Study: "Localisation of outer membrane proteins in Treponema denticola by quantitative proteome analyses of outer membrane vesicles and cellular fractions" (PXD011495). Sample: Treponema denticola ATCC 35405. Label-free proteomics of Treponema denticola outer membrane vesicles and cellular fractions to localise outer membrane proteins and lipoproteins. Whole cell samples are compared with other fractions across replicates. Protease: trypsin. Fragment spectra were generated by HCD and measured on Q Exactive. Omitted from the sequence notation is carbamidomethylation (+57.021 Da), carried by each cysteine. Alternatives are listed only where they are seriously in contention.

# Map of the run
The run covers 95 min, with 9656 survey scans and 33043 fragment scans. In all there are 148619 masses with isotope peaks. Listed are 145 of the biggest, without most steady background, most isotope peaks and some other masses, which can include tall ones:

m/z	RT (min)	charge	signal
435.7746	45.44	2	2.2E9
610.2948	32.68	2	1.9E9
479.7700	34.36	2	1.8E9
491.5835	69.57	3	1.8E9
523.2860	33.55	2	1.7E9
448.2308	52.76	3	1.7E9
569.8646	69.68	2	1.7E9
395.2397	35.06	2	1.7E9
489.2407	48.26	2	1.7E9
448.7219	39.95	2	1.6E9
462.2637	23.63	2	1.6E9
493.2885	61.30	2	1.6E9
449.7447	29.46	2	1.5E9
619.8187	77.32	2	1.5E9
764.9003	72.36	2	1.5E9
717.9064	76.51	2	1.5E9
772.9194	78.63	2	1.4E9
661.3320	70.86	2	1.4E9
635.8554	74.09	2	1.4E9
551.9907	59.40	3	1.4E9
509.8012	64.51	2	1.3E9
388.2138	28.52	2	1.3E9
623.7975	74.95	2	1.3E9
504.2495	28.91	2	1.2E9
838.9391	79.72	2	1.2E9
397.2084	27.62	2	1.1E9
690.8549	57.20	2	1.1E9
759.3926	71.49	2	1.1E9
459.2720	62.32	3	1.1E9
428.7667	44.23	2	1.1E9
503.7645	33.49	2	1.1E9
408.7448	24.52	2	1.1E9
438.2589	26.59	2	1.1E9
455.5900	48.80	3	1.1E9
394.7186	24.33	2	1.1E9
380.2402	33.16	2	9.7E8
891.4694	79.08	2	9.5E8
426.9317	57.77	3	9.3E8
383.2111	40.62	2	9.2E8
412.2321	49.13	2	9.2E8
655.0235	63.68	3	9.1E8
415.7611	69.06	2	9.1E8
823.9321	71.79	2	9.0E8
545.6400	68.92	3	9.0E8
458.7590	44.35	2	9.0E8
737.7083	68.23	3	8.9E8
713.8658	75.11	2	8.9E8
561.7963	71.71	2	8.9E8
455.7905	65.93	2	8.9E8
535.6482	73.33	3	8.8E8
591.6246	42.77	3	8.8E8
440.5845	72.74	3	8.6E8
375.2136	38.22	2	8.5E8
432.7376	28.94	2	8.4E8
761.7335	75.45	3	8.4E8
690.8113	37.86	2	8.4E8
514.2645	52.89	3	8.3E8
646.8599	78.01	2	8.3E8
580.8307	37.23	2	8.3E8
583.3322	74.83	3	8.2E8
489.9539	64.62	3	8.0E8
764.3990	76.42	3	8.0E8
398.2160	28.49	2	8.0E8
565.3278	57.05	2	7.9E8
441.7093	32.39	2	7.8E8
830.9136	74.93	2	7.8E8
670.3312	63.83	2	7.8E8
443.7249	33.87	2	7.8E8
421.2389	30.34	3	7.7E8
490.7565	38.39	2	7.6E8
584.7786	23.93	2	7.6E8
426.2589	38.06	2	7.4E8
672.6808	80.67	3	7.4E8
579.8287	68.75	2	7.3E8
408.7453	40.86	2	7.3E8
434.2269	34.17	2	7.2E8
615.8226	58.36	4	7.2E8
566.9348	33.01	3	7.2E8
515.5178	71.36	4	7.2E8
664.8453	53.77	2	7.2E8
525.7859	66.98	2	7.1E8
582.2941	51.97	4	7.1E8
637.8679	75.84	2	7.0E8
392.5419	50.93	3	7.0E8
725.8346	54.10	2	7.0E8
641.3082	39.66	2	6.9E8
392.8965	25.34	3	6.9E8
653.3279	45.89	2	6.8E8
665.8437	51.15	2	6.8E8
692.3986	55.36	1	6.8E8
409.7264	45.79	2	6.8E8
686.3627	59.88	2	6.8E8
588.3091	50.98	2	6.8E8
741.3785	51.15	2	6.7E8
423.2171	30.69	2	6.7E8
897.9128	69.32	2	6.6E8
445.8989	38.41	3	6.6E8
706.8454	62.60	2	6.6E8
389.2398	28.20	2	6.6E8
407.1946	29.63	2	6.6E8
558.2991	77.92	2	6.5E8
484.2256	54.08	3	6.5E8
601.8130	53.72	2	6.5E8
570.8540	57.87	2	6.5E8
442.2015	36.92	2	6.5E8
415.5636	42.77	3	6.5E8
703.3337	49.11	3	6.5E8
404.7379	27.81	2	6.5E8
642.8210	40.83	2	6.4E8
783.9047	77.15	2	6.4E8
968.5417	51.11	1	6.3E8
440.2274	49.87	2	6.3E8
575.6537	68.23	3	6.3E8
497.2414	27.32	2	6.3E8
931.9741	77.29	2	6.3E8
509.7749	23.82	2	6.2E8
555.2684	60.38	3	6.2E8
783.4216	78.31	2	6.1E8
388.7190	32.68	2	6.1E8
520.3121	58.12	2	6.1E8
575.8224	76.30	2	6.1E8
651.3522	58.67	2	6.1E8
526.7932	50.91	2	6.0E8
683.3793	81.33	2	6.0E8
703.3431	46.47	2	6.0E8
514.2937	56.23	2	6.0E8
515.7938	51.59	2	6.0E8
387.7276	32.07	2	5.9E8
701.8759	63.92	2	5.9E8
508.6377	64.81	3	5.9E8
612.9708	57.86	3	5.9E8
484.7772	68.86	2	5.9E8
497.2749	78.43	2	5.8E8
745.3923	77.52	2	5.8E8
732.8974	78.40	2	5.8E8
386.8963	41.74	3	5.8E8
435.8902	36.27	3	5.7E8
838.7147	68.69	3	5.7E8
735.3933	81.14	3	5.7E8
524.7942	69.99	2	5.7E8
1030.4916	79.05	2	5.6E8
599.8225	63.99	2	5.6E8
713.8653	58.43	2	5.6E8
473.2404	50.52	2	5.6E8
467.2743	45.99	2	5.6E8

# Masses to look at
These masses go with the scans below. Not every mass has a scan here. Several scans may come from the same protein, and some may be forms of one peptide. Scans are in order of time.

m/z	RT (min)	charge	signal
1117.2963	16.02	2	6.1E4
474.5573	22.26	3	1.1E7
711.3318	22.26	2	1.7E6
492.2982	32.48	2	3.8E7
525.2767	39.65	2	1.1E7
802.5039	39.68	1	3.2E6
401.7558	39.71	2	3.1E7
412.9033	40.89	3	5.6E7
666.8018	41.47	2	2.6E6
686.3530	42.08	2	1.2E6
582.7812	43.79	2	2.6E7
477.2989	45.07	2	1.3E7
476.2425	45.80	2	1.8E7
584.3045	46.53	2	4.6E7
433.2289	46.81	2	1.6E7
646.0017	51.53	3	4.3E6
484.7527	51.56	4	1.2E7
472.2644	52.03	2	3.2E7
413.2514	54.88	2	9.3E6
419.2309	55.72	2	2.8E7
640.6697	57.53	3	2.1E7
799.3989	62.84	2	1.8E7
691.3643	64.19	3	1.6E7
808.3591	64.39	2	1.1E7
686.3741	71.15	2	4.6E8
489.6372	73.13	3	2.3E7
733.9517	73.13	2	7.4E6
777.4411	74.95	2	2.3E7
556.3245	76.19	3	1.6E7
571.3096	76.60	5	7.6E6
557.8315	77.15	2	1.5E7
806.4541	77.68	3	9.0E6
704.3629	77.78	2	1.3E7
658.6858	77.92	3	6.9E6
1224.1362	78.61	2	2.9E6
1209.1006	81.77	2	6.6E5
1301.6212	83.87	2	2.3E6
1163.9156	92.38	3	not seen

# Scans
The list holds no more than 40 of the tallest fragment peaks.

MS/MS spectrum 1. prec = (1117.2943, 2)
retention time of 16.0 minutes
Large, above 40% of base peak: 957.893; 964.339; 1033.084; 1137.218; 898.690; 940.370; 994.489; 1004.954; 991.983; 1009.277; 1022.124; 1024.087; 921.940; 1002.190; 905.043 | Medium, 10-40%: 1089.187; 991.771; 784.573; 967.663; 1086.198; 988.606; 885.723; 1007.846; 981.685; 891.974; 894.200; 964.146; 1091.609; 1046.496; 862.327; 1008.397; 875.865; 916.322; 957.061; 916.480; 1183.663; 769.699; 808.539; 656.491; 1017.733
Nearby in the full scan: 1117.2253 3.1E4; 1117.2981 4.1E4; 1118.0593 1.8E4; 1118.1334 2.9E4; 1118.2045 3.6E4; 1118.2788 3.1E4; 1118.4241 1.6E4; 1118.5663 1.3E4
Sequences that fit: none found

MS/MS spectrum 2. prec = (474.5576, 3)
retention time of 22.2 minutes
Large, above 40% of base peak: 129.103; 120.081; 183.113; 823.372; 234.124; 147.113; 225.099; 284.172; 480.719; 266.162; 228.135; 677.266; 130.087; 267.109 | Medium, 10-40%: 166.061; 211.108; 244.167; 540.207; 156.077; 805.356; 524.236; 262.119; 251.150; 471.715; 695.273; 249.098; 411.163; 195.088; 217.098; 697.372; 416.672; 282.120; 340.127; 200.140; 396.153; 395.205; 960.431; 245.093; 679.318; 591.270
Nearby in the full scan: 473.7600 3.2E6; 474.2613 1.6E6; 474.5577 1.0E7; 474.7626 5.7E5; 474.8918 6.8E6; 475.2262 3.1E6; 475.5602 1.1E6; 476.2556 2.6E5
Sequences that fit:
1) LNFSHGSHEEHK (0.99)
Source protein: Pyruvate kinase (pyk, Q73JX8)
Interpreted peaks: y1-H2O = 129.103 | immonium F = 120.081 | y7 = 823.372 | int. NF-CO = 234.124 | y1 = 147.113 | int. SH = 225.099 | y2 = 284.172 | y8(2+) = 480.719 | y2-H2O = 266.162 | b2 = 228.135 | y1-NH3 = 130.087 | int. HE = 267.109 | b2-NH3 = 211.108 | y7-H2O = 805.356 | y9(2+) = 524.236 | int. NF = 262.119 | y8-H2O(2+) = 471.715 | int. HE-H2O = 249.098 | int. GSHE = 411.163 | int. HG = 195.088 | int. SHG = 282.120 | a2 = 200.140 | int. HEE = 396.153 | y3-H2O = 395.205 | y8 = 960.431 | y5 = 679.318

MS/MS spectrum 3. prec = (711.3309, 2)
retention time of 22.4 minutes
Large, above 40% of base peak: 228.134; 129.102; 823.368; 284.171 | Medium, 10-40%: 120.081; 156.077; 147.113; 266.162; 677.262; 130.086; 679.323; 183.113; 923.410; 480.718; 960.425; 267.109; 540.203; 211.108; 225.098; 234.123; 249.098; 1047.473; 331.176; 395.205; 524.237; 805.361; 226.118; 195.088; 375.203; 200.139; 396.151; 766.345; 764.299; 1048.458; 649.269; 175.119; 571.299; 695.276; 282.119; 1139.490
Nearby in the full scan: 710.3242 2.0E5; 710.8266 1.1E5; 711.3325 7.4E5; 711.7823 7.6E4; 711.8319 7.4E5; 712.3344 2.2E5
Same neutral mass as scan 2, at another charge and at about the same time. Shared peaks include scan 2's b2, y1, y2, y7, y8, y8(2+) and y9(2+).
Sequences that fit:
1) LNFSHGSHEEHK (0.99)
Source protein: Pyruvate kinase (pyk, Q73JX8)
Interpreted peaks: b2 = 228.134 | y1-H2O = 129.102 | y7 = 823.368 | y2 = 284.171 | immonium F = 120.081 | y1 = 147.113 | y2-H2O = 266.162 | y1-NH3 = 130.086 | y8(2+) = 480.718 | y8 = 960.425 | int. HE = 267.109 | b2-NH3 = 211.108 | int. SH = 225.098 | int. HE-H2O = 249.098 | y3-H2O = 395.205 | y9(2+) = 524.237 | y7-H2O = 805.361 | int. HG = 195.088 | b3 = 375.203 | a2 = 200.139 | int. HEE = 396.151 | y6 = 766.345 | int. SHG = 282.119

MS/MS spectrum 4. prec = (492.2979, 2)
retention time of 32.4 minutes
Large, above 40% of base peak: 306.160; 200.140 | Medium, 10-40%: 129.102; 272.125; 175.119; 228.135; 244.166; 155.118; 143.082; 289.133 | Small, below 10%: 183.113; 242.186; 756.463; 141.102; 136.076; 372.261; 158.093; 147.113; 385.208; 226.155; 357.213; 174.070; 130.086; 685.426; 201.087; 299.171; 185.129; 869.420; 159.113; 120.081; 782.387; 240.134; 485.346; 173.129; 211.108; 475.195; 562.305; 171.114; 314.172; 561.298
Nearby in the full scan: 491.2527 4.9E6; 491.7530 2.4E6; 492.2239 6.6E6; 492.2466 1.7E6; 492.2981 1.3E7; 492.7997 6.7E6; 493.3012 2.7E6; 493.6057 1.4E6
Sequences that fit:
1) NIAAEIKPK (0.99)
Source protein: Pyruvate kinase (pyk, Q73JX8)
Interpreted peaks: a2 = 200.140 | y1-H2O = 129.102 | int. AAE = 272.125 | b2 = 228.135 | y2 = 244.166 | y7 = 756.463 | y3 = 372.261 | y1 = 147.113 | int. IAAE = 385.208 | y2-H2O = 226.155 | y1-NH3 = 130.086 | y6 = 685.426 | b3 = 299.171 | y4 = 485.346 | b2-NH3 = 211.108 | int. AEI = 314.172

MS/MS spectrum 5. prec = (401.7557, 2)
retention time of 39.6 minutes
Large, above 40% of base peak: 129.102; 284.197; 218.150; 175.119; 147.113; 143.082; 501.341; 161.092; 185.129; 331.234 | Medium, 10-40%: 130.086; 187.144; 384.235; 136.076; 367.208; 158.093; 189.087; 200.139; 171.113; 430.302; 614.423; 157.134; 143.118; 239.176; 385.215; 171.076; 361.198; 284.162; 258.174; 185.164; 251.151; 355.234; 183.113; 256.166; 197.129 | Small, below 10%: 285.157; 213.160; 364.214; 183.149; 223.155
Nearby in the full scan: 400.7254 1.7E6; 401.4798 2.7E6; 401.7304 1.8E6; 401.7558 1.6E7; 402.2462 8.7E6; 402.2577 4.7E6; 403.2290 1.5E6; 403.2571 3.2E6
Sequences that fit:
1) STIAVIAK (0.99)
Source protein: Pyruvate kinase (pyk, Q73JX8)
Interpreted peaks: y1-H2O = 129.102 | int. IAV = 284.197 | y2 = 218.150 | y1 = 147.113 | y5 = 501.341 | a2 = 161.092 | y3 = 331.234 | y1-NH3 = 130.086 | b2 = 189.087 | y2-H2O = 200.139 | y4 = 430.302 | y6 = 614.423 | b2-H2O = 171.076 | b3-H2O = 284.162 | int. AVIA = 355.234

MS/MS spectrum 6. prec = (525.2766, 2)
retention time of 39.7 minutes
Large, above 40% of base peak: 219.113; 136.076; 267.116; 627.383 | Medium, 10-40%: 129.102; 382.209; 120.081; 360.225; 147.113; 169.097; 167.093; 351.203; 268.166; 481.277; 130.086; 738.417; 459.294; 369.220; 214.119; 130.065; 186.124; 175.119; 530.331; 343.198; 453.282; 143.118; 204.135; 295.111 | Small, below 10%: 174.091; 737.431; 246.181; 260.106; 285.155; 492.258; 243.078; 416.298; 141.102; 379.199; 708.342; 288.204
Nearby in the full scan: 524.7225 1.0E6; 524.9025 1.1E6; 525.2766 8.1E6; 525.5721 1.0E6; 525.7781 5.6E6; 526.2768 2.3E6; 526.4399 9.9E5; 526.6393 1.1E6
Sequences that fit:
1) YMQPAVNVK (0.99)
Source protein: Membrane protein, putative (TDE_1581, Q73MC8)
Interpreted peaks: immonium Y = 136.076 | a2 = 267.116 | y6 = 627.383 | y1-H2O = 129.102 | int. PAVN = 382.209 | y3 = 360.225 | y1 = 147.113 | int. PAV = 268.166 | int. PAVNV = 481.277 | y1-NH3 = 130.086 | y7-NH3 = 738.417 | y4 = 459.294 | y5 = 530.331 | y3-NH3 = 343.198 | b2 = 295.111 | y2 = 246.181 | int. AVN = 285.155

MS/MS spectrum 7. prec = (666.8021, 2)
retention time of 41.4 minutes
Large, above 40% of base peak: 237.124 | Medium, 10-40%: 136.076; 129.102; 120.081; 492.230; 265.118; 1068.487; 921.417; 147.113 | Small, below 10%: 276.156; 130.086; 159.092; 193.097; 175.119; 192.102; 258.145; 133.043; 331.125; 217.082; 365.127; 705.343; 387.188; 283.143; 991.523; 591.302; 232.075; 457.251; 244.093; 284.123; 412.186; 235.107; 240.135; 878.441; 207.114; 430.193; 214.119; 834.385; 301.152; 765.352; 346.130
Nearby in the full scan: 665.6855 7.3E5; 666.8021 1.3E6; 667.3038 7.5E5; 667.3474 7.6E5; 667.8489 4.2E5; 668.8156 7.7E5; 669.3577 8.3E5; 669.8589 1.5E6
Sequences that fit:
1) TYFSENVSEEK (0.99)
Source protein: Oligopeptide/dipeptide ABC transporter, permease protein (TDE_1274, Q73N81)
Interpreted peaks: a2 = 237.124 | immonium Y = 136.076 | y1-H2O = 129.102 | immonium F = 120.081 | y4 = 492.230 | b2 = 265.118 | y9 = 1068.487 | y8 = 921.417 | y1 = 147.113 | y2 = 276.156 | y1-NH3 = 130.086 | y2-H2O = 258.145 | int. SEN = 331.125 | int. SE = 217.082 | y6 = 705.343 | y3-H2O = 387.188 | y5 = 591.302 | int. EN = 244.093 | b3 = 412.186 | int. FS = 235.107 | int. FS-CO = 207.114 | int. SENV = 430.193 | int. NV = 214.119 | y7 = 834.385 | int. NVS = 301.152

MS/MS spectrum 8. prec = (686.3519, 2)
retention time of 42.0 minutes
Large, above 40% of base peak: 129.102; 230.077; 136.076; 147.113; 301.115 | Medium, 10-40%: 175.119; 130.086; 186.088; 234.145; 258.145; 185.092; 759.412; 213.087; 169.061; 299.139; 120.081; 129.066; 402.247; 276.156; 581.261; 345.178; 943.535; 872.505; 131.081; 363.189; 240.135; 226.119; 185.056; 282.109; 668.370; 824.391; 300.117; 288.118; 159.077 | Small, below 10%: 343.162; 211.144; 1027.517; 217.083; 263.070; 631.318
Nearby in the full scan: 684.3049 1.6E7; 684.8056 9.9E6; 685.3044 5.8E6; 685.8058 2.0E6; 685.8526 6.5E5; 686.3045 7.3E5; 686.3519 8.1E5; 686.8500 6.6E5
Sequences that fit:
1) KNTYFNEVVEK picked at isotope +1 (0.80)
2) anything else (0.20)
Source protein: Oligopeptide/dipeptide ABC transporter, permease protein (TDE_1274, Q73N81), if the peptide is right
Interpreted peaks: y1-H2O = 129.102 | immonium Y = 136.076 | y1 = 147.113 | y1-NH3 = 130.086 | y2-H2O = 258.145 | immonium F = 120.081 | y2 = 276.156 | b2-NH3 = 226.119 | int. NEV = 343.162 | y8 = 1027.517

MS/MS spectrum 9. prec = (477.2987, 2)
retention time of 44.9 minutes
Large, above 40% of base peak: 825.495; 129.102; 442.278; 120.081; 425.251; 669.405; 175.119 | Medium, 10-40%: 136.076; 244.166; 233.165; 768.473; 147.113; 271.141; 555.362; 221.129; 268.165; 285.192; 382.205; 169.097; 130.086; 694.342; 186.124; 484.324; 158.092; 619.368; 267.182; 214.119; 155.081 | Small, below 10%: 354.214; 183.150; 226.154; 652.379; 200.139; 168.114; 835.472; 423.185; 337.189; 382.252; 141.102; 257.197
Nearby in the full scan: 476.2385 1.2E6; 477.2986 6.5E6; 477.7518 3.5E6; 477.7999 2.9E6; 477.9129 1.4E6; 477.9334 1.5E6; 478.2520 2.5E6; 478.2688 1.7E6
Sequences that fit:
1) KGVNIPGLR (0.99)
Source protein: Pyruvate kinase (pyk, Q73JX8)
Interpreted peaks: y8 = 825.495 | y4 = 442.278 | y4-NH3 = 425.251 | y6 = 669.405 | y1 = 175.119 | y7 = 768.473 | int. GVN = 271.141 | y5 = 555.362 | b3-NH3 = 268.165 | b3 = 285.192 | b4-NH3 = 382.205 | b2-NH3 = 169.097 | b2 = 186.124 | y1-NH3 = 158.092 | b3-H2O = 267.182 | int. VN = 214.119 | int. PG = 155.081 | y6-NH3 = 652.379 | b2-H2O = 168.114 | a3 = 257.197

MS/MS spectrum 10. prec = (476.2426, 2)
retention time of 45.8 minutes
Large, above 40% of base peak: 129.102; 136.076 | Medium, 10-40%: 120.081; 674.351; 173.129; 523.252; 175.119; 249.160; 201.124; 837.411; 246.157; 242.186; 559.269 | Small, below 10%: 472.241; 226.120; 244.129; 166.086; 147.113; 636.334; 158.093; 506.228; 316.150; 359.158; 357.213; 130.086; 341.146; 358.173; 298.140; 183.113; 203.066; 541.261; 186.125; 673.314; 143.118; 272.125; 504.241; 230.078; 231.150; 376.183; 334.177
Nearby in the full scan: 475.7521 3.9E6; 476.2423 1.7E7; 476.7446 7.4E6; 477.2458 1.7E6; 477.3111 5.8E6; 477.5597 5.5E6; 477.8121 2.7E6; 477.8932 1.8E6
Sequences that fit:
1) ISDIKDNF (0.75)
2) anything else (0.25)
Source protein: Membrane protein, putative (TDE_1581, Q73MC8), if the peptide is right
Interpreted peaks: immonium F = 120.081 | a2 = 173.129 | y4 = 523.252 | b2 = 201.124 | int. DIKD = 472.241 | y1 = 166.086 | y5 = 636.334 | y4-NH3 = 506.228 | b3 = 316.150 | int. DIK = 357.213 | int. KDN = 358.173 | b3-H2O = 298.140 | b2-H2O = 183.113 | y6(2+) = 376.183

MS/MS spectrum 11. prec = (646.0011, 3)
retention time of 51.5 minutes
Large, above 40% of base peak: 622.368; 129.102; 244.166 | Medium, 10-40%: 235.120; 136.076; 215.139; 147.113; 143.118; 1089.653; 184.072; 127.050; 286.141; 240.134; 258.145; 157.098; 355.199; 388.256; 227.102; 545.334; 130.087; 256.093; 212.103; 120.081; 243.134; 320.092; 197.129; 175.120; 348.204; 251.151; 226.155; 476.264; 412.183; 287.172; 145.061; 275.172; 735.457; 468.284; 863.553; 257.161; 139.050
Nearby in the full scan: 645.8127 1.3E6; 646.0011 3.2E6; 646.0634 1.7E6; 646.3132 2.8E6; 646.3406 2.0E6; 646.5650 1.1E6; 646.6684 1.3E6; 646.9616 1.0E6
Sequences that fit:
1) GDM(+15.99)GVEIEPEKIPHLQK (0.99)
Source protein: Pyruvate kinase (pyk, Q73JX8)
Interpreted peaks: y5 = 622.368 | y1-H2O = 129.102 | y1 = 147.113 | y9 = 1089.653 | int. GVE = 286.141 | y2-NH3 = 258.145 | int. PEK = 355.199 | y3 = 388.256 | y1-NH3 = 130.087 | b3-CH4SO = 256.093 | b3 = 320.092 | int. IPH = 348.204 | int. PHLQ = 476.264 | b5-CH4SO = 412.183 | a2 = 145.061 | y2 = 275.172 | y6 = 735.457 | int. PEKI = 468.284 | y7 = 863.553 | y2-H2O = 257.161

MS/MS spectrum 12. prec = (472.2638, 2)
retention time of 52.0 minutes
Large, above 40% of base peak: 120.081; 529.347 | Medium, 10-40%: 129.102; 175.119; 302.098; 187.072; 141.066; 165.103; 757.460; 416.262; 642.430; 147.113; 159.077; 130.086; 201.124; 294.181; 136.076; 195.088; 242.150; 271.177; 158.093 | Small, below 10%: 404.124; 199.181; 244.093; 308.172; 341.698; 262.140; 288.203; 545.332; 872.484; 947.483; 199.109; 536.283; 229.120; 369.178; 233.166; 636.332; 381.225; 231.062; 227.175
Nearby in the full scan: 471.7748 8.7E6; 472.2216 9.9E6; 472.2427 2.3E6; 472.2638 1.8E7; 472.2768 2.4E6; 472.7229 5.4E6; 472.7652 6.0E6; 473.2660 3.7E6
Sequences that fit:
1) ADDIIQIR (0.99)
Source protein: Pyruvate kinase (pyk, Q73JX8)
Interpreted peaks: y4 = 529.347 | y1 = 175.119 | b3 = 302.098 | b2 = 187.072 | y6 = 757.460 | y3 = 416.262 | y5 = 642.430 | a2 = 159.077 | y2-NH3 = 271.177 | y1-NH3 = 158.093 | y2 = 288.203 | y7 = 872.484

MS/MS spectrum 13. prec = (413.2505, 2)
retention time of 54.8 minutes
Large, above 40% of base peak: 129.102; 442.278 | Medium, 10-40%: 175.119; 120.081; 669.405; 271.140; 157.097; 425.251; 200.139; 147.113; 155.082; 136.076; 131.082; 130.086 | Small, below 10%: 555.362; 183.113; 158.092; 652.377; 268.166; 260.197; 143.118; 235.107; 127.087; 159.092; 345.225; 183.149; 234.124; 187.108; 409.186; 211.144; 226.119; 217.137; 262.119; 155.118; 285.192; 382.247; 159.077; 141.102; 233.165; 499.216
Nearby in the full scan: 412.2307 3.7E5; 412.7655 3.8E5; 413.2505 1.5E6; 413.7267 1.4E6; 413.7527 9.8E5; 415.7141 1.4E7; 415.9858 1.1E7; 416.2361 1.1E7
Compared with scan 9, this peptide measures about 128.10 Da lighter. The peaks in common include scan 9's y1, y4, y5 and y6. Shifted by that mass: that scan's b3 to 157.097 (b2 here).
Sequences that fit:
1) GVNIPGLR (0.99)
Source protein: Pyruvate kinase (pyk, Q73JX8)
Interpreted peaks: a2 = 129.102 | y4 = 442.278 | y1 = 175.119 | y6 = 669.405 | b3 = 271.140 | b2 = 157.097 | y4-NH3 = 425.251 | int. PG = 155.082 | y5 = 555.362 | y1-NH3 = 158.092 | y6-NH3 = 652.377 | int. IPG = 268.166 | int. PG-CO = 127.087 | y3 = 345.225 | int. IP-CO = 183.149 | int. IP = 211.144

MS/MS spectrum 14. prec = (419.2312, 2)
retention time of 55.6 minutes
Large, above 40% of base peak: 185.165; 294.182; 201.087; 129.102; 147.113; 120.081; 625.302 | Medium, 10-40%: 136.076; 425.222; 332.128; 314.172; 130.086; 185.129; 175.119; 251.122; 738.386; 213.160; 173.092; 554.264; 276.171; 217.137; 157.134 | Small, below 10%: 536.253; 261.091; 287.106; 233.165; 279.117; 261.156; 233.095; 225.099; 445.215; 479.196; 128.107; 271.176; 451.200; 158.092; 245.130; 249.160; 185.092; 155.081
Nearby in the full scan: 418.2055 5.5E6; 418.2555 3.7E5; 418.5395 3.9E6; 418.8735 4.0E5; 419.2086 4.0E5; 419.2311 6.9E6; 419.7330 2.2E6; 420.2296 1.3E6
Sequences that fit:
1) VLAEMFK (0.99)
Source protein: Pyruvate kinase (pyk, Q73JX8)
Interpreted peaks: a2 = 185.165 | y2 = 294.182 | int. AE = 201.087 | y1-H2O = 129.102 | y1 = 147.113 | immonium F = 120.081 | y5 = 625.302 | y3 = 425.222 | int. AEM = 332.128 | int. LAE = 314.172 | y1-NH3 = 130.086 | int. LA = 185.129 | int. MF-CO = 251.122 | y6 = 738.386 | b2 = 213.160 | int. AE-CO = 173.092 | y4 = 554.264 | y2-H2O = 276.171 | int. LA-CO = 157.134 | y4-H2O = 536.253 | int. EM = 261.091 | int. MF = 279.117 | int. EM-CO = 233.095 | int. LAEM = 445.215 | int. AEMF = 479.196

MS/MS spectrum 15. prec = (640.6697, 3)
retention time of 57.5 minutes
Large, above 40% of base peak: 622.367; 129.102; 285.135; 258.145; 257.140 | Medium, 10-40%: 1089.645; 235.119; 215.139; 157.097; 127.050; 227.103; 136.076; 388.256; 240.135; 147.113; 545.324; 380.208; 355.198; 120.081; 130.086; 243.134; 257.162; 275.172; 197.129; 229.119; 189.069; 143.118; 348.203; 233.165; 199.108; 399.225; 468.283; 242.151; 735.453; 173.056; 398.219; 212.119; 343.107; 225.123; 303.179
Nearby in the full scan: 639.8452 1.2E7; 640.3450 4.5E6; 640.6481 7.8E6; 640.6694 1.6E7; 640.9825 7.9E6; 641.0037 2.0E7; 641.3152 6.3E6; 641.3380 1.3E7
Against scan 11, this peptide measures about 15.99 Da lighter. Shared peaks include that scan's y1, y2, y3, y5, y6 and y9.
Sequences that fit:
1) GDMGVEIEPEKIPHLQK (0.90)
Source protein: Pyruvate kinase (pyk, Q73JX8)
Interpreted peaks: y5 = 622.367 | y1-H2O = 129.102 | y2-NH3 = 258.145 | y9 = 1089.645 | y3 = 388.256 | y1 = 147.113 | y9(2+) = 545.324 | int. PEK = 355.198 | y1-NH3 = 130.086 | y2-H2O = 257.162 | y2 = 275.172 | int. IPH = 348.203 | int. GVEI = 399.225 | int. PEKI = 468.283 | y6 = 735.453 | b2 = 173.056 | b4-H2O = 343.107

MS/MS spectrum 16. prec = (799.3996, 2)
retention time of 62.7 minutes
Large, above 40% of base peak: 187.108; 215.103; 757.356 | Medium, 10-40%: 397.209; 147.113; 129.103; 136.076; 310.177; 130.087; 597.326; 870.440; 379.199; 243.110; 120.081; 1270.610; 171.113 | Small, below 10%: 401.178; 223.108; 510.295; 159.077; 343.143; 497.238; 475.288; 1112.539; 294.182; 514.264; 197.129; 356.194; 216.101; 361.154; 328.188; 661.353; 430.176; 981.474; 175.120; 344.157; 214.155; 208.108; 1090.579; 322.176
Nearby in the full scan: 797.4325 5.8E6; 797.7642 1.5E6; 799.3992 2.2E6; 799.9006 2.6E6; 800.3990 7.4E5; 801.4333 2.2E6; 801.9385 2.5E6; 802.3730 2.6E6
Sequences that fit:
1) DVIGTNQICSISYK (0.99)
Source protein: Pyruvate kinase (pyk, Q73JX8)
Interpreted peaks: a2 = 187.108 | b2 = 215.103 | y6 = 757.356 | y3 = 397.209 | y1 = 147.113 | y1-H2O = 129.103 | immonium Y = 136.076 | y2 = 310.177 | y1-NH3 = 130.087 | y5 = 597.326 | y7 = 870.440 | y3-H2O = 379.199 | int. NQ = 243.110 | y11 = 1270.610 | int. IG = 171.113 | int. GTNQ = 401.178 | y4 = 510.295 | int. GT = 159.077 | int. ICS-H2O = 343.143 | y9 = 1112.539 | int. NQI = 356.194 | int. ICS = 361.154 | b3 = 328.188 | y8-NH3 = 981.474 | int. TNQ = 344.157

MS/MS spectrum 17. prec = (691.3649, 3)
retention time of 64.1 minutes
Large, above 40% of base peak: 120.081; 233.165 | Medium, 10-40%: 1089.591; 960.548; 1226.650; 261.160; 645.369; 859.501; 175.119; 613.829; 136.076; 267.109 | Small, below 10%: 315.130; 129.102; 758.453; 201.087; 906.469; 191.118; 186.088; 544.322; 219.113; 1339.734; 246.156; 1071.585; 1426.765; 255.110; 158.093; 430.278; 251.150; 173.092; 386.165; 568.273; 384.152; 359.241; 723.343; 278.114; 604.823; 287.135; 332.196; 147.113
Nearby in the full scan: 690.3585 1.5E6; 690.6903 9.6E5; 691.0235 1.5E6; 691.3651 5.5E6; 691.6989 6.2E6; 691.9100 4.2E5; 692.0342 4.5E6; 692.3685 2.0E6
Sequences that fit:
1) LFAENASLHETTITNAIAR (0.99)
Source protein: Pyruvate kinase (pyk, Q73JX8)
Interpreted peaks: immonium F = 120.081 | a2 = 233.165 | y10 = 1089.591 | y9 = 960.548 | y11 = 1226.650 | b2 = 261.160 | y6 = 645.369 | y8 = 859.501 | y1 = 175.119 | y11(2+) = 613.829 | int. HE = 267.109 | int. AEN = 315.130 | y7 = 758.453 | int. AE = 201.087 | y17(2+) = 906.469 | int. FA-CO = 191.118 | int. NA = 186.088 | y5 = 544.322 | int. FA = 219.113 | y12 = 1339.734 | y2 = 246.156 | y10-H2O = 1071.585 | y13 = 1426.765 | y1-NH3 = 158.093 | y4 = 430.278 | int. LH = 251.150 | int. AE-CO = 173.092 | int. AENA = 386.165 | y3 = 359.241 | y11-H2O(2+) = 604.823 | int. TNA = 287.135 | b3 = 332.196

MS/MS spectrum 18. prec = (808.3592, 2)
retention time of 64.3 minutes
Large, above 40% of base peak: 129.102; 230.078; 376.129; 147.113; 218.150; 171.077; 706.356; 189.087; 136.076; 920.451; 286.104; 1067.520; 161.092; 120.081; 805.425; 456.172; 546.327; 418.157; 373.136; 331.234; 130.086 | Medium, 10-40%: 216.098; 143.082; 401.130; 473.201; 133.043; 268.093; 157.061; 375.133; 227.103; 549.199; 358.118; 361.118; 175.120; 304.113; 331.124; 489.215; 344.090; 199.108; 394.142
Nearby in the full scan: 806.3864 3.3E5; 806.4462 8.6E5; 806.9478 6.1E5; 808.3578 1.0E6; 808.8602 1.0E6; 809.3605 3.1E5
Sequences that fit:
1) STDNMFDVCSQIAK (0.99)
Source protein: Pyruvate kinase (pyk, Q73JX8)
Interpreted peaks: y1-H2O = 129.102 | int. DN = 230.078 | int. CSQ = 376.129 | y1 = 147.113 | y2 = 218.150 | b2-H2O = 171.077 | y6 = 706.356 | b2 = 189.087 | y8 = 920.451 | b3-H2O = 286.104 | y9 = 1067.520 | a2 = 161.092 | immonium F = 120.081 | y7 = 805.425 | y5 = 546.327 | b4 = 418.157 | y3 = 331.234 | y1-NH3 = 130.086 | int. SQ = 216.098 | b4-NH3 = 401.130 | immonium C(cam) = 133.043 | int. DVC = 375.133 | b5 = 549.199 | int. CSQ-H2O = 358.118 | int. DNM = 361.118 | b3 = 304.113 | int. TDN = 331.124 | int. CSQI = 489.215 | int. MFD = 394.142

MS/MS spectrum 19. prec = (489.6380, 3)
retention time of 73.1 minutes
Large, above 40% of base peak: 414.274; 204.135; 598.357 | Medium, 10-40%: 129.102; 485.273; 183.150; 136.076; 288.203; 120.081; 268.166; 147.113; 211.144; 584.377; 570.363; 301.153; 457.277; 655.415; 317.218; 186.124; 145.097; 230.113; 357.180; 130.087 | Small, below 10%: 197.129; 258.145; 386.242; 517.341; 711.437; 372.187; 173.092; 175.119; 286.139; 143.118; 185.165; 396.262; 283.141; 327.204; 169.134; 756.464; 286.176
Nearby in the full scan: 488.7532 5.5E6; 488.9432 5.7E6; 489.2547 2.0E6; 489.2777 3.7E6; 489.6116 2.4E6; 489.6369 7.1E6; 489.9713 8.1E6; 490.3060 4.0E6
Sequences that fit:
1) KGDIAILTAGIPIGK (0.99)
Source protein: Pyruvate kinase (pyk, Q73JX8)
Interpreted peaks: y4 = 414.274 | y2 = 204.135 | b6 = 598.357 | y1-H2O = 129.102 | b5 = 485.273 | int. IP-CO = 183.150 | int. GIP = 268.166 | y1 = 147.113 | int. IP = 211.144 | y6 = 584.377 | a6 = 570.363 | b3 = 301.153 | a5 = 457.277 | y7 = 655.415 | y3 = 317.218 | b2 = 186.124 | int. TA-CO = 145.097 | int. TAG = 230.113 | int. GDIA = 357.180 | y1-NH3 = 130.087 | b7 = 711.437 | int. TA = 173.092 | int. GDI = 286.139 | y4-H2O = 396.262 | b3-H2O = 283.141 | y8 = 756.464 | int. LTA = 286.176

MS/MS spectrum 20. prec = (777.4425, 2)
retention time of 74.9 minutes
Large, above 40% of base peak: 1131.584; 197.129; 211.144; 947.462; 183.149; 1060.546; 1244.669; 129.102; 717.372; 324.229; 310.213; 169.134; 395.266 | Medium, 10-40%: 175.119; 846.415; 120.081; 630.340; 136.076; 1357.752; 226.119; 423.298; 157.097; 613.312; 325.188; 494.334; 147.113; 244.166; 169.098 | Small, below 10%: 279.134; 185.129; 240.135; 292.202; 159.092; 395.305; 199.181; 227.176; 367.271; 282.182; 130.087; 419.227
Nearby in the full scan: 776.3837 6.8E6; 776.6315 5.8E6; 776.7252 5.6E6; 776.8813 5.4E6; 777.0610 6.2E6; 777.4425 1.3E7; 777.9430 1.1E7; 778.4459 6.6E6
Sequences that fit:
1) VPIIAITESPQVMR (0.99)
Source protein: Pyruvate kinase (pyk, Q73JX8)
Interpreted peaks: y10 = 1131.584 | b2 = 197.129 | int. PI = 211.144 | y8 = 947.462 | int. PI-CO = 183.149 | y9 = 1060.546 | y11 = 1244.669 | y6 = 717.372 | int. PII = 324.229 | b3 = 310.213 | a2 = 169.134 | int. PIIA = 395.266 | y1 = 175.119 | y7 = 846.415 | y5 = 630.340 | y12 = 1357.752 | int. PQ = 226.119 | b4 = 423.298 | y5-NH3 = 613.312 | int. PQV = 325.188 | b5 = 494.334 | int. IA = 185.129 | b3-H2O = 292.202 | a4 = 395.305 | int. II-CO = 199.181 | int. II = 227.176

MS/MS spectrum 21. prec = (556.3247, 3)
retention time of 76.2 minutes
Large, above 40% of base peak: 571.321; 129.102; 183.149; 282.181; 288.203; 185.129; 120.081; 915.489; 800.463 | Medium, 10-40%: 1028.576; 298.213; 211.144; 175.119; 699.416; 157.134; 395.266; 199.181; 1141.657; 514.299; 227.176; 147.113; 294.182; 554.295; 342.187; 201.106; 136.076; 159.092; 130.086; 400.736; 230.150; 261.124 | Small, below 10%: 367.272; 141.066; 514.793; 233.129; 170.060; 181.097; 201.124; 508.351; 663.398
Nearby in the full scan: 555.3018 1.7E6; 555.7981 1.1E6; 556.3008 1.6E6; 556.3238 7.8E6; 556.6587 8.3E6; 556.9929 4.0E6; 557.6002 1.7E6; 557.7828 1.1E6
Sequences that fit:
1) MPIALLLDTKGPEIR (0.99)
Source protein: Pyruvate kinase (pyk, Q73JX8)
Interpreted peaks: y5 = 571.321 | int. PI-CO = 183.149 | int. PIA = 282.181 | y2 = 288.203 | int. IA = 185.129 | y8 = 915.489 | y7 = 800.463 | y9 = 1028.576 | int. IAL = 298.213 | int. PI = 211.144 | y1 = 175.119 | y6 = 699.416 | int. IA-CO = 157.134 | int. PIAL = 395.266 | int. LL-CO = 199.181 | y10 = 1141.657 | y4 = 514.299 | int. LL = 227.176 | y5-NH3 = 554.295 | b3 = 342.187 | a2 = 201.106 | y7(2+) = 400.736 | int. TK = 230.150 | y9(2+) = 514.793 | int. PIALL = 508.351 | y12(2+) = 663.398

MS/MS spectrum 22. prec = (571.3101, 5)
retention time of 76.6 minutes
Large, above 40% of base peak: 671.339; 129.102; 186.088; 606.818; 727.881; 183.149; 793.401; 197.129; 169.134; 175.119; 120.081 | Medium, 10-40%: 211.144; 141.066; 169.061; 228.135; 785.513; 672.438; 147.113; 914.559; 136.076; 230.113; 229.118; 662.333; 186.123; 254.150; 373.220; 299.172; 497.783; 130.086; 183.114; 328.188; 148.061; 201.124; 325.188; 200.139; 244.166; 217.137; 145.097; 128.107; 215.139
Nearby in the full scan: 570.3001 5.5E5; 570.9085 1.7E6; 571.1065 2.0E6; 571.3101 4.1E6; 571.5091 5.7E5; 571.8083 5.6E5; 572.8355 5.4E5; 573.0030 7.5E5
Sequences that fit:
1) ANLAGKPVITATQMLESMTHNLRPTR picked at isotope +2 (0.90)
Source protein: Pyruvate kinase (pyk, Q73JX8)
Interpreted peaks: y11(2+) = 671.339 | b2 = 186.088 | y10(2+) = 606.818 | y12(2+) = 727.881 | y13(2+) = 793.401 | y1 = 175.119 | b2-NH3 = 169.061 | y11-H2O(2+) = 662.333 | y3 = 373.220 | b3 = 299.172 | y8(2+) = 497.783

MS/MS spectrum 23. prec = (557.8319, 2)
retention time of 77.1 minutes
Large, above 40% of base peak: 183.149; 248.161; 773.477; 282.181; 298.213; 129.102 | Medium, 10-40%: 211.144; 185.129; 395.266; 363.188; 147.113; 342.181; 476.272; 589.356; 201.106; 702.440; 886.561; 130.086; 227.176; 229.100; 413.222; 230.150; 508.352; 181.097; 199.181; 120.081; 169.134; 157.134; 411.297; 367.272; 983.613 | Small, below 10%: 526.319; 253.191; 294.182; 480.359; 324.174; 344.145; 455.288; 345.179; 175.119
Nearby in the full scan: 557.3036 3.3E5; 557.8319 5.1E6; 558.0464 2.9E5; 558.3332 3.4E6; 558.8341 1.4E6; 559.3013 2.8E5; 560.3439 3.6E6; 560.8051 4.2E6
Relative to scan 21, the neutral mass is about 552.30 Da lighter. Recurring here: that scan's b3. Moved by the same mass: that scan's y6 to 147.113 (y1 here), y7 to 248.161 (y2 here), y8 to 363.188 (y3 here), y9 to 476.272 (y4 here), y10 to 589.356 (y5 here).
Sequences that fit:
1) MPIALLLDTK (0.99)
Source protein: Pyruvate kinase (pyk, Q73JX8)
Interpreted peaks: int. PI-CO = 183.149 | y2 = 248.161 | y7 = 773.477 | int. PIA = 282.181 | int. IAL = 298.213 | y1-H2O = 129.102 | int. PI = 211.144 | int. IA = 185.129 | int. PIAL = 395.266 | y3 = 363.188 | y1 = 147.113 | b3 = 342.181 | y4 = 476.272 | y5 = 589.356 | a2 = 201.106 | y6 = 702.440 | y8 = 886.561 | y1-NH3 = 130.086 | int. LL = 227.176 | b2 = 229.100 | b4 = 413.222 | y2-H2O = 230.150 | int. PIALL = 508.352 | int. LL-CO = 199.181 | int. IA-CO = 157.134 | int. IALL = 411.297 | y9 = 983.613 | b3-H2O = 324.174 | int. LLLD = 455.288 | y3-H2O = 345.179

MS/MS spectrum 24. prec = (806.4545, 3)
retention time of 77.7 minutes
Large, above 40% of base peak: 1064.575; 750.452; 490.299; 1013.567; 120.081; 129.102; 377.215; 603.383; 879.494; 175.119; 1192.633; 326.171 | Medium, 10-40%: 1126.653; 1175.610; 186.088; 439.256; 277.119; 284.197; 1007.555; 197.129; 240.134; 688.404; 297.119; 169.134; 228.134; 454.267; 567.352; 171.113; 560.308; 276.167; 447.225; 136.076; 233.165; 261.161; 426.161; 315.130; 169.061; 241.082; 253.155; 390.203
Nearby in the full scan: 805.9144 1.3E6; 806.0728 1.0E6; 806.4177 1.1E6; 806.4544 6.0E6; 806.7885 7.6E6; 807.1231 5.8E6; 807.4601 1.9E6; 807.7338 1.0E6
Sequences that fit:
1) LGLFEKPVEIVQGQEFIITTR (0.99)
Source protein: Pyruvate kinase (pyk, Q73JX8)
Interpreted peaks: y9 = 1064.575 | y6 = 750.452 | y4 = 490.299 | b9 = 1013.567 | immonium F = 120.081 | y3 = 377.215 | y5 = 603.383 | y7 = 879.494 | y1 = 175.119 | y10 = 1192.633 | int. PVE = 326.171 | b10 = 1126.653 | y10-NH3 = 1175.610 | int. QG = 186.088 | int. PVEI = 439.256 | int. FE = 277.119 | b3 = 284.197 | y8 = 1007.555 | int. PV = 197.129 | b6 = 688.404 | int. GQE-H2O = 297.119 | int. PV-CO = 169.134 | int. VQ = 228.134 | int. EKPV = 454.267 | b2 = 171.113 | b5 = 560.308 | y2 = 276.167 | int. GLFE = 447.225 | int. LF-CO = 233.165 | int. LF = 261.161 | int. GQE = 315.130 | int. LFE = 390.203

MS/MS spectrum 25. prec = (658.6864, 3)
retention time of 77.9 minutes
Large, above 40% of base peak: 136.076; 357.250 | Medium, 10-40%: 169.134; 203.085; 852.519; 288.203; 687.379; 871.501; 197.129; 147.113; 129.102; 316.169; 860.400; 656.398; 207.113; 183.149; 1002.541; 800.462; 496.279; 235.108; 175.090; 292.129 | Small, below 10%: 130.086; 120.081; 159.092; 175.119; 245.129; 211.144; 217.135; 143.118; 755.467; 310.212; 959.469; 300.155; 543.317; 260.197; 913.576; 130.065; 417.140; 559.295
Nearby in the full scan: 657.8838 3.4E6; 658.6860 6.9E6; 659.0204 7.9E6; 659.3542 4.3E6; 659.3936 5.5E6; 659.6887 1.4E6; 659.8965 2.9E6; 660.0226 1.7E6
Sequences that fit:
1) KMALDWDVYPVLADPIK (0.99)
Source protein: Pyruvate kinase (pyk, Q73JX8)
Interpreted peaks: immonium Y = 136.076 | y3 = 357.250 | int. PV-CO = 169.134 | int. MA = 203.085 | y8 = 852.519 | int. PV = 197.129 | y1 = 147.113 | y1-H2O = 129.102 | int. MAL = 316.169 | b7 = 860.400 | y6 = 656.398 | int. PI-CO = 183.149 | int. PVLAD = 496.279 | int. MA-CO = 175.090 | y1-NH3 = 130.086 | immonium W = 159.092 | int. PI = 211.144 | y7 = 755.467 | int. PVL = 310.212 | b8 = 959.469 | int. ALD = 300.155 | y5 = 543.317 | y2 = 260.197 | int. DWD = 417.140 | b5 = 559.295

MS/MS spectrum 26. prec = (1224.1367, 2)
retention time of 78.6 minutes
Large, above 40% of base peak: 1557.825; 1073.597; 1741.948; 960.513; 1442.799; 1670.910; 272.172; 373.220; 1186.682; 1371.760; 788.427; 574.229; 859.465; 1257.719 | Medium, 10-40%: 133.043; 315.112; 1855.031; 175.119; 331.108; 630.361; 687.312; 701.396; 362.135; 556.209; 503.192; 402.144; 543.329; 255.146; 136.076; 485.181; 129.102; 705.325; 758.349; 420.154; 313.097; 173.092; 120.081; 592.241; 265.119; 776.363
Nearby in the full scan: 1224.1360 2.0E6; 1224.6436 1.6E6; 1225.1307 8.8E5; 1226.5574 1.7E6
Sequences that fit:
1) ATCSTALALDANAIITASASGITPR picked at isotope +1 (0.99)
Source protein: Pyruvate kinase (pyk, Q73JX8)
Interpreted peaks: y16 = 1557.825 | y11 = 1073.597 | y18 = 1741.948 | y10 = 960.513 | y15 = 1442.799 | y17 = 1670.910 | y2 = 272.172 | y3 = 373.220 | y12 = 1186.682 | y14 = 1371.760 | y8 = 788.427 | b6-H2O = 574.229 | y9 = 859.465 | y13 = 1257.719 | immonium C(cam) = 133.043 | b3-H2O = 315.112 | y19 = 1855.031 | y1 = 175.119 | y6 = 630.361 | b7-H2O = 687.312 | y7 = 701.396 | b5-H2O = 503.192 | b4-H2O = 402.144 | y5 = 543.329 | y2-NH3 = 255.146 | b7 = 705.325 | b8-H2O = 758.349 | b4 = 420.154 | b2 = 173.092 | b6 = 592.241 | b8 = 776.363

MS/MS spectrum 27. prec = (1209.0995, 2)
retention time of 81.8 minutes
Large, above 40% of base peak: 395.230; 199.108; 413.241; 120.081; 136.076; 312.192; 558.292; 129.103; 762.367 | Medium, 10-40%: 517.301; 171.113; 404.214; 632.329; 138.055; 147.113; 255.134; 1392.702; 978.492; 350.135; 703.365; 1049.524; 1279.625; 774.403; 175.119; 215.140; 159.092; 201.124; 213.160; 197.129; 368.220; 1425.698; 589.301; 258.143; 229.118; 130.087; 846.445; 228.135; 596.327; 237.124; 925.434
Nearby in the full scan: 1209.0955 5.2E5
Sequences that fit: none found

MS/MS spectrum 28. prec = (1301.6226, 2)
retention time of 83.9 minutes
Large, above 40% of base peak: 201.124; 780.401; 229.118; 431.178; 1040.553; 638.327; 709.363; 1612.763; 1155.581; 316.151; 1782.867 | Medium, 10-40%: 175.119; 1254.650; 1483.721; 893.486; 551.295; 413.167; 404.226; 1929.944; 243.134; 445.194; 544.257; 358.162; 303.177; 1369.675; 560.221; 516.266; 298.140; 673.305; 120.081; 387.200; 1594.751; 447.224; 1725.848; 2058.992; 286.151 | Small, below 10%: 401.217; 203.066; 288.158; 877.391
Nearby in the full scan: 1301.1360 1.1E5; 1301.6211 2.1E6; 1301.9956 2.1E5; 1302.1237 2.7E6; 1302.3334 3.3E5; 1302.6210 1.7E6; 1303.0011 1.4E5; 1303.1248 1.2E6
Sequences that fit:
1) DISDIEFGIENDVDFIAASFTQR (0.99)
Source protein: Pyruvate kinase (pyk, Q73JX8)
Interpreted peaks: a2 = 201.124 | y7 = 780.401 | b2 = 229.118 | b4 = 431.178 | y9 = 1040.553 | y5 = 638.327 | y6 = 709.363 | y14 = 1612.763 | y10 = 1155.581 | b3 = 316.151 | y16 = 1782.867 | y1 = 175.119 | y11 = 1254.650 | y13 = 1483.721 | y8 = 893.486 | y4 = 551.295 | b4-H2O = 413.167 | y3 = 404.226 | y17 = 1929.944 | int. IE = 243.134 | int. SDIE = 445.194 | b5 = 544.257 | int. DIE = 358.162 | y2 = 303.177 | y12 = 1369.675 | a5 = 516.266 | b3-H2O = 298.140 | b6 = 673.305 | immonium F = 120.081 | y3-NH3 = 387.200 | y14-H2O = 1594.751 | int. IEFG = 447.224 | y15 = 1725.848 | y18 = 2058.992 | y2-NH3 = 286.151 | int. SD = 203.066 | a3 = 288.158 | b8 = 877.391

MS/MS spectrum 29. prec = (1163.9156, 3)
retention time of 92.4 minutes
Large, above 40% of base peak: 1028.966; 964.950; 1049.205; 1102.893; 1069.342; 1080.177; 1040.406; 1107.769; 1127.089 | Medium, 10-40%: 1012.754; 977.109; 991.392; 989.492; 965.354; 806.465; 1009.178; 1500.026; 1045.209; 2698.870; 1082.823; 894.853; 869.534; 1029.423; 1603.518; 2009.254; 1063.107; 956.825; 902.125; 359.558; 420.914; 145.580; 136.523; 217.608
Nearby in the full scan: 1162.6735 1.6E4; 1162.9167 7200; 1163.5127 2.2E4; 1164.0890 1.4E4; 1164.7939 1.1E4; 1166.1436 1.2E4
Sequences that fit: no peptide assigned

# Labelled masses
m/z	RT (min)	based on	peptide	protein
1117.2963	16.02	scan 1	not assigned	-
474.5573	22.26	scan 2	LNFSHGSHEEHK	pyk
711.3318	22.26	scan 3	LNFSHGSHEEHK	pyk
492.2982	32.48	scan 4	NIAAEIKPK	pyk
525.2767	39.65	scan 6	YMQPAVNVK	Membrane protein, putative (Q73MC8)
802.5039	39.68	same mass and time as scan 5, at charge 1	STIAVIAK	pyk
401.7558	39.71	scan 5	STIAVIAK	pyk
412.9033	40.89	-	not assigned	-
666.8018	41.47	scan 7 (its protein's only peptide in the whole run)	TYFSENVSEEK	Oligopeptide/dipeptide ABC transporter, permease protein (Q73N81) (rests on one peptide)
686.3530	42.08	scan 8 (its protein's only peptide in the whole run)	KNTYFNEVVEK picked at isotope +1 (uncertain)	Oligopeptide/dipeptide ABC transporter, permease protein (Q73N81), if the peptide is right (rests on one peptide)
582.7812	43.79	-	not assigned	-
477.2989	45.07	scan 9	KGVNIPGLR	pyk
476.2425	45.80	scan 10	ISDIKDNF (uncertain)	Membrane protein, putative (Q73MC8), if the peptide is right
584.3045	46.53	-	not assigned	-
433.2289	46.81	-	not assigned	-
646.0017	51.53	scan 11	GDM(+15.99)GVEIEPEKIPHLQK	pyk
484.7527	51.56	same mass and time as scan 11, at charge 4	GDM(+15.99)GVEIEPEKIPHLQK	pyk
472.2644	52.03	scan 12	ADDIIQIR	pyk
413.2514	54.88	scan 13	GVNIPGLR	pyk
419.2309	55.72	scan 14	VLAEMFK	pyk
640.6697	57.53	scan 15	GDMGVEIEPEKIPHLQK	pyk
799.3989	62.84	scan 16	DVIGTNQICSISYK	pyk
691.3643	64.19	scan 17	LFAENASLHETTITNAIAR	pyk
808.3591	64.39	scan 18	STDNMFDVCSQIAK	pyk
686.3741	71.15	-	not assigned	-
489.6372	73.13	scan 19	KGDIAILTAGIPIGK	pyk
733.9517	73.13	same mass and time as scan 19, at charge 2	KGDIAILTAGIPIGK	pyk
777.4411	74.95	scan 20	VPIIAITESPQVMR	pyk
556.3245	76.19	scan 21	MPIALLLDTKGPEIR	pyk
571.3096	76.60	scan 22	ANLAGKPVITATQMLESMTHNLRPTR picked at isotope +2	pyk
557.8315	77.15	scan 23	MPIALLLDTK	pyk
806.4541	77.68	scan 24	LGLFEKPVEIVQGQEFIITTR	pyk
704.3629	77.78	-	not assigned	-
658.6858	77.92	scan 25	KMALDWDVYPVLADPIK	pyk
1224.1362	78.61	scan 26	ATCSTALALDANAIITASASGITPR picked at isotope +1	pyk
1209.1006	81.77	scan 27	not assigned	-
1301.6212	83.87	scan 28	DISDIEFGIENDVDFIAASFTQR	pyk
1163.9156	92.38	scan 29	not assigned	-

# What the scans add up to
- Scans 2, 3, 4, 5, 9, 11, 12, 13, 14, 15, 16, 17, 18, 19, 20, 21, 22, 23, 24, 25, 26 and 28: 20 peptides of Pyruvate kinase (pyk, Q73JX8). These scans cover residues 19-25, 33-44, 59-117, 154-162, 172-202, 210-217, 242-258, 264-289, 341-384, 393-437 and 444-458 of its 471 residues.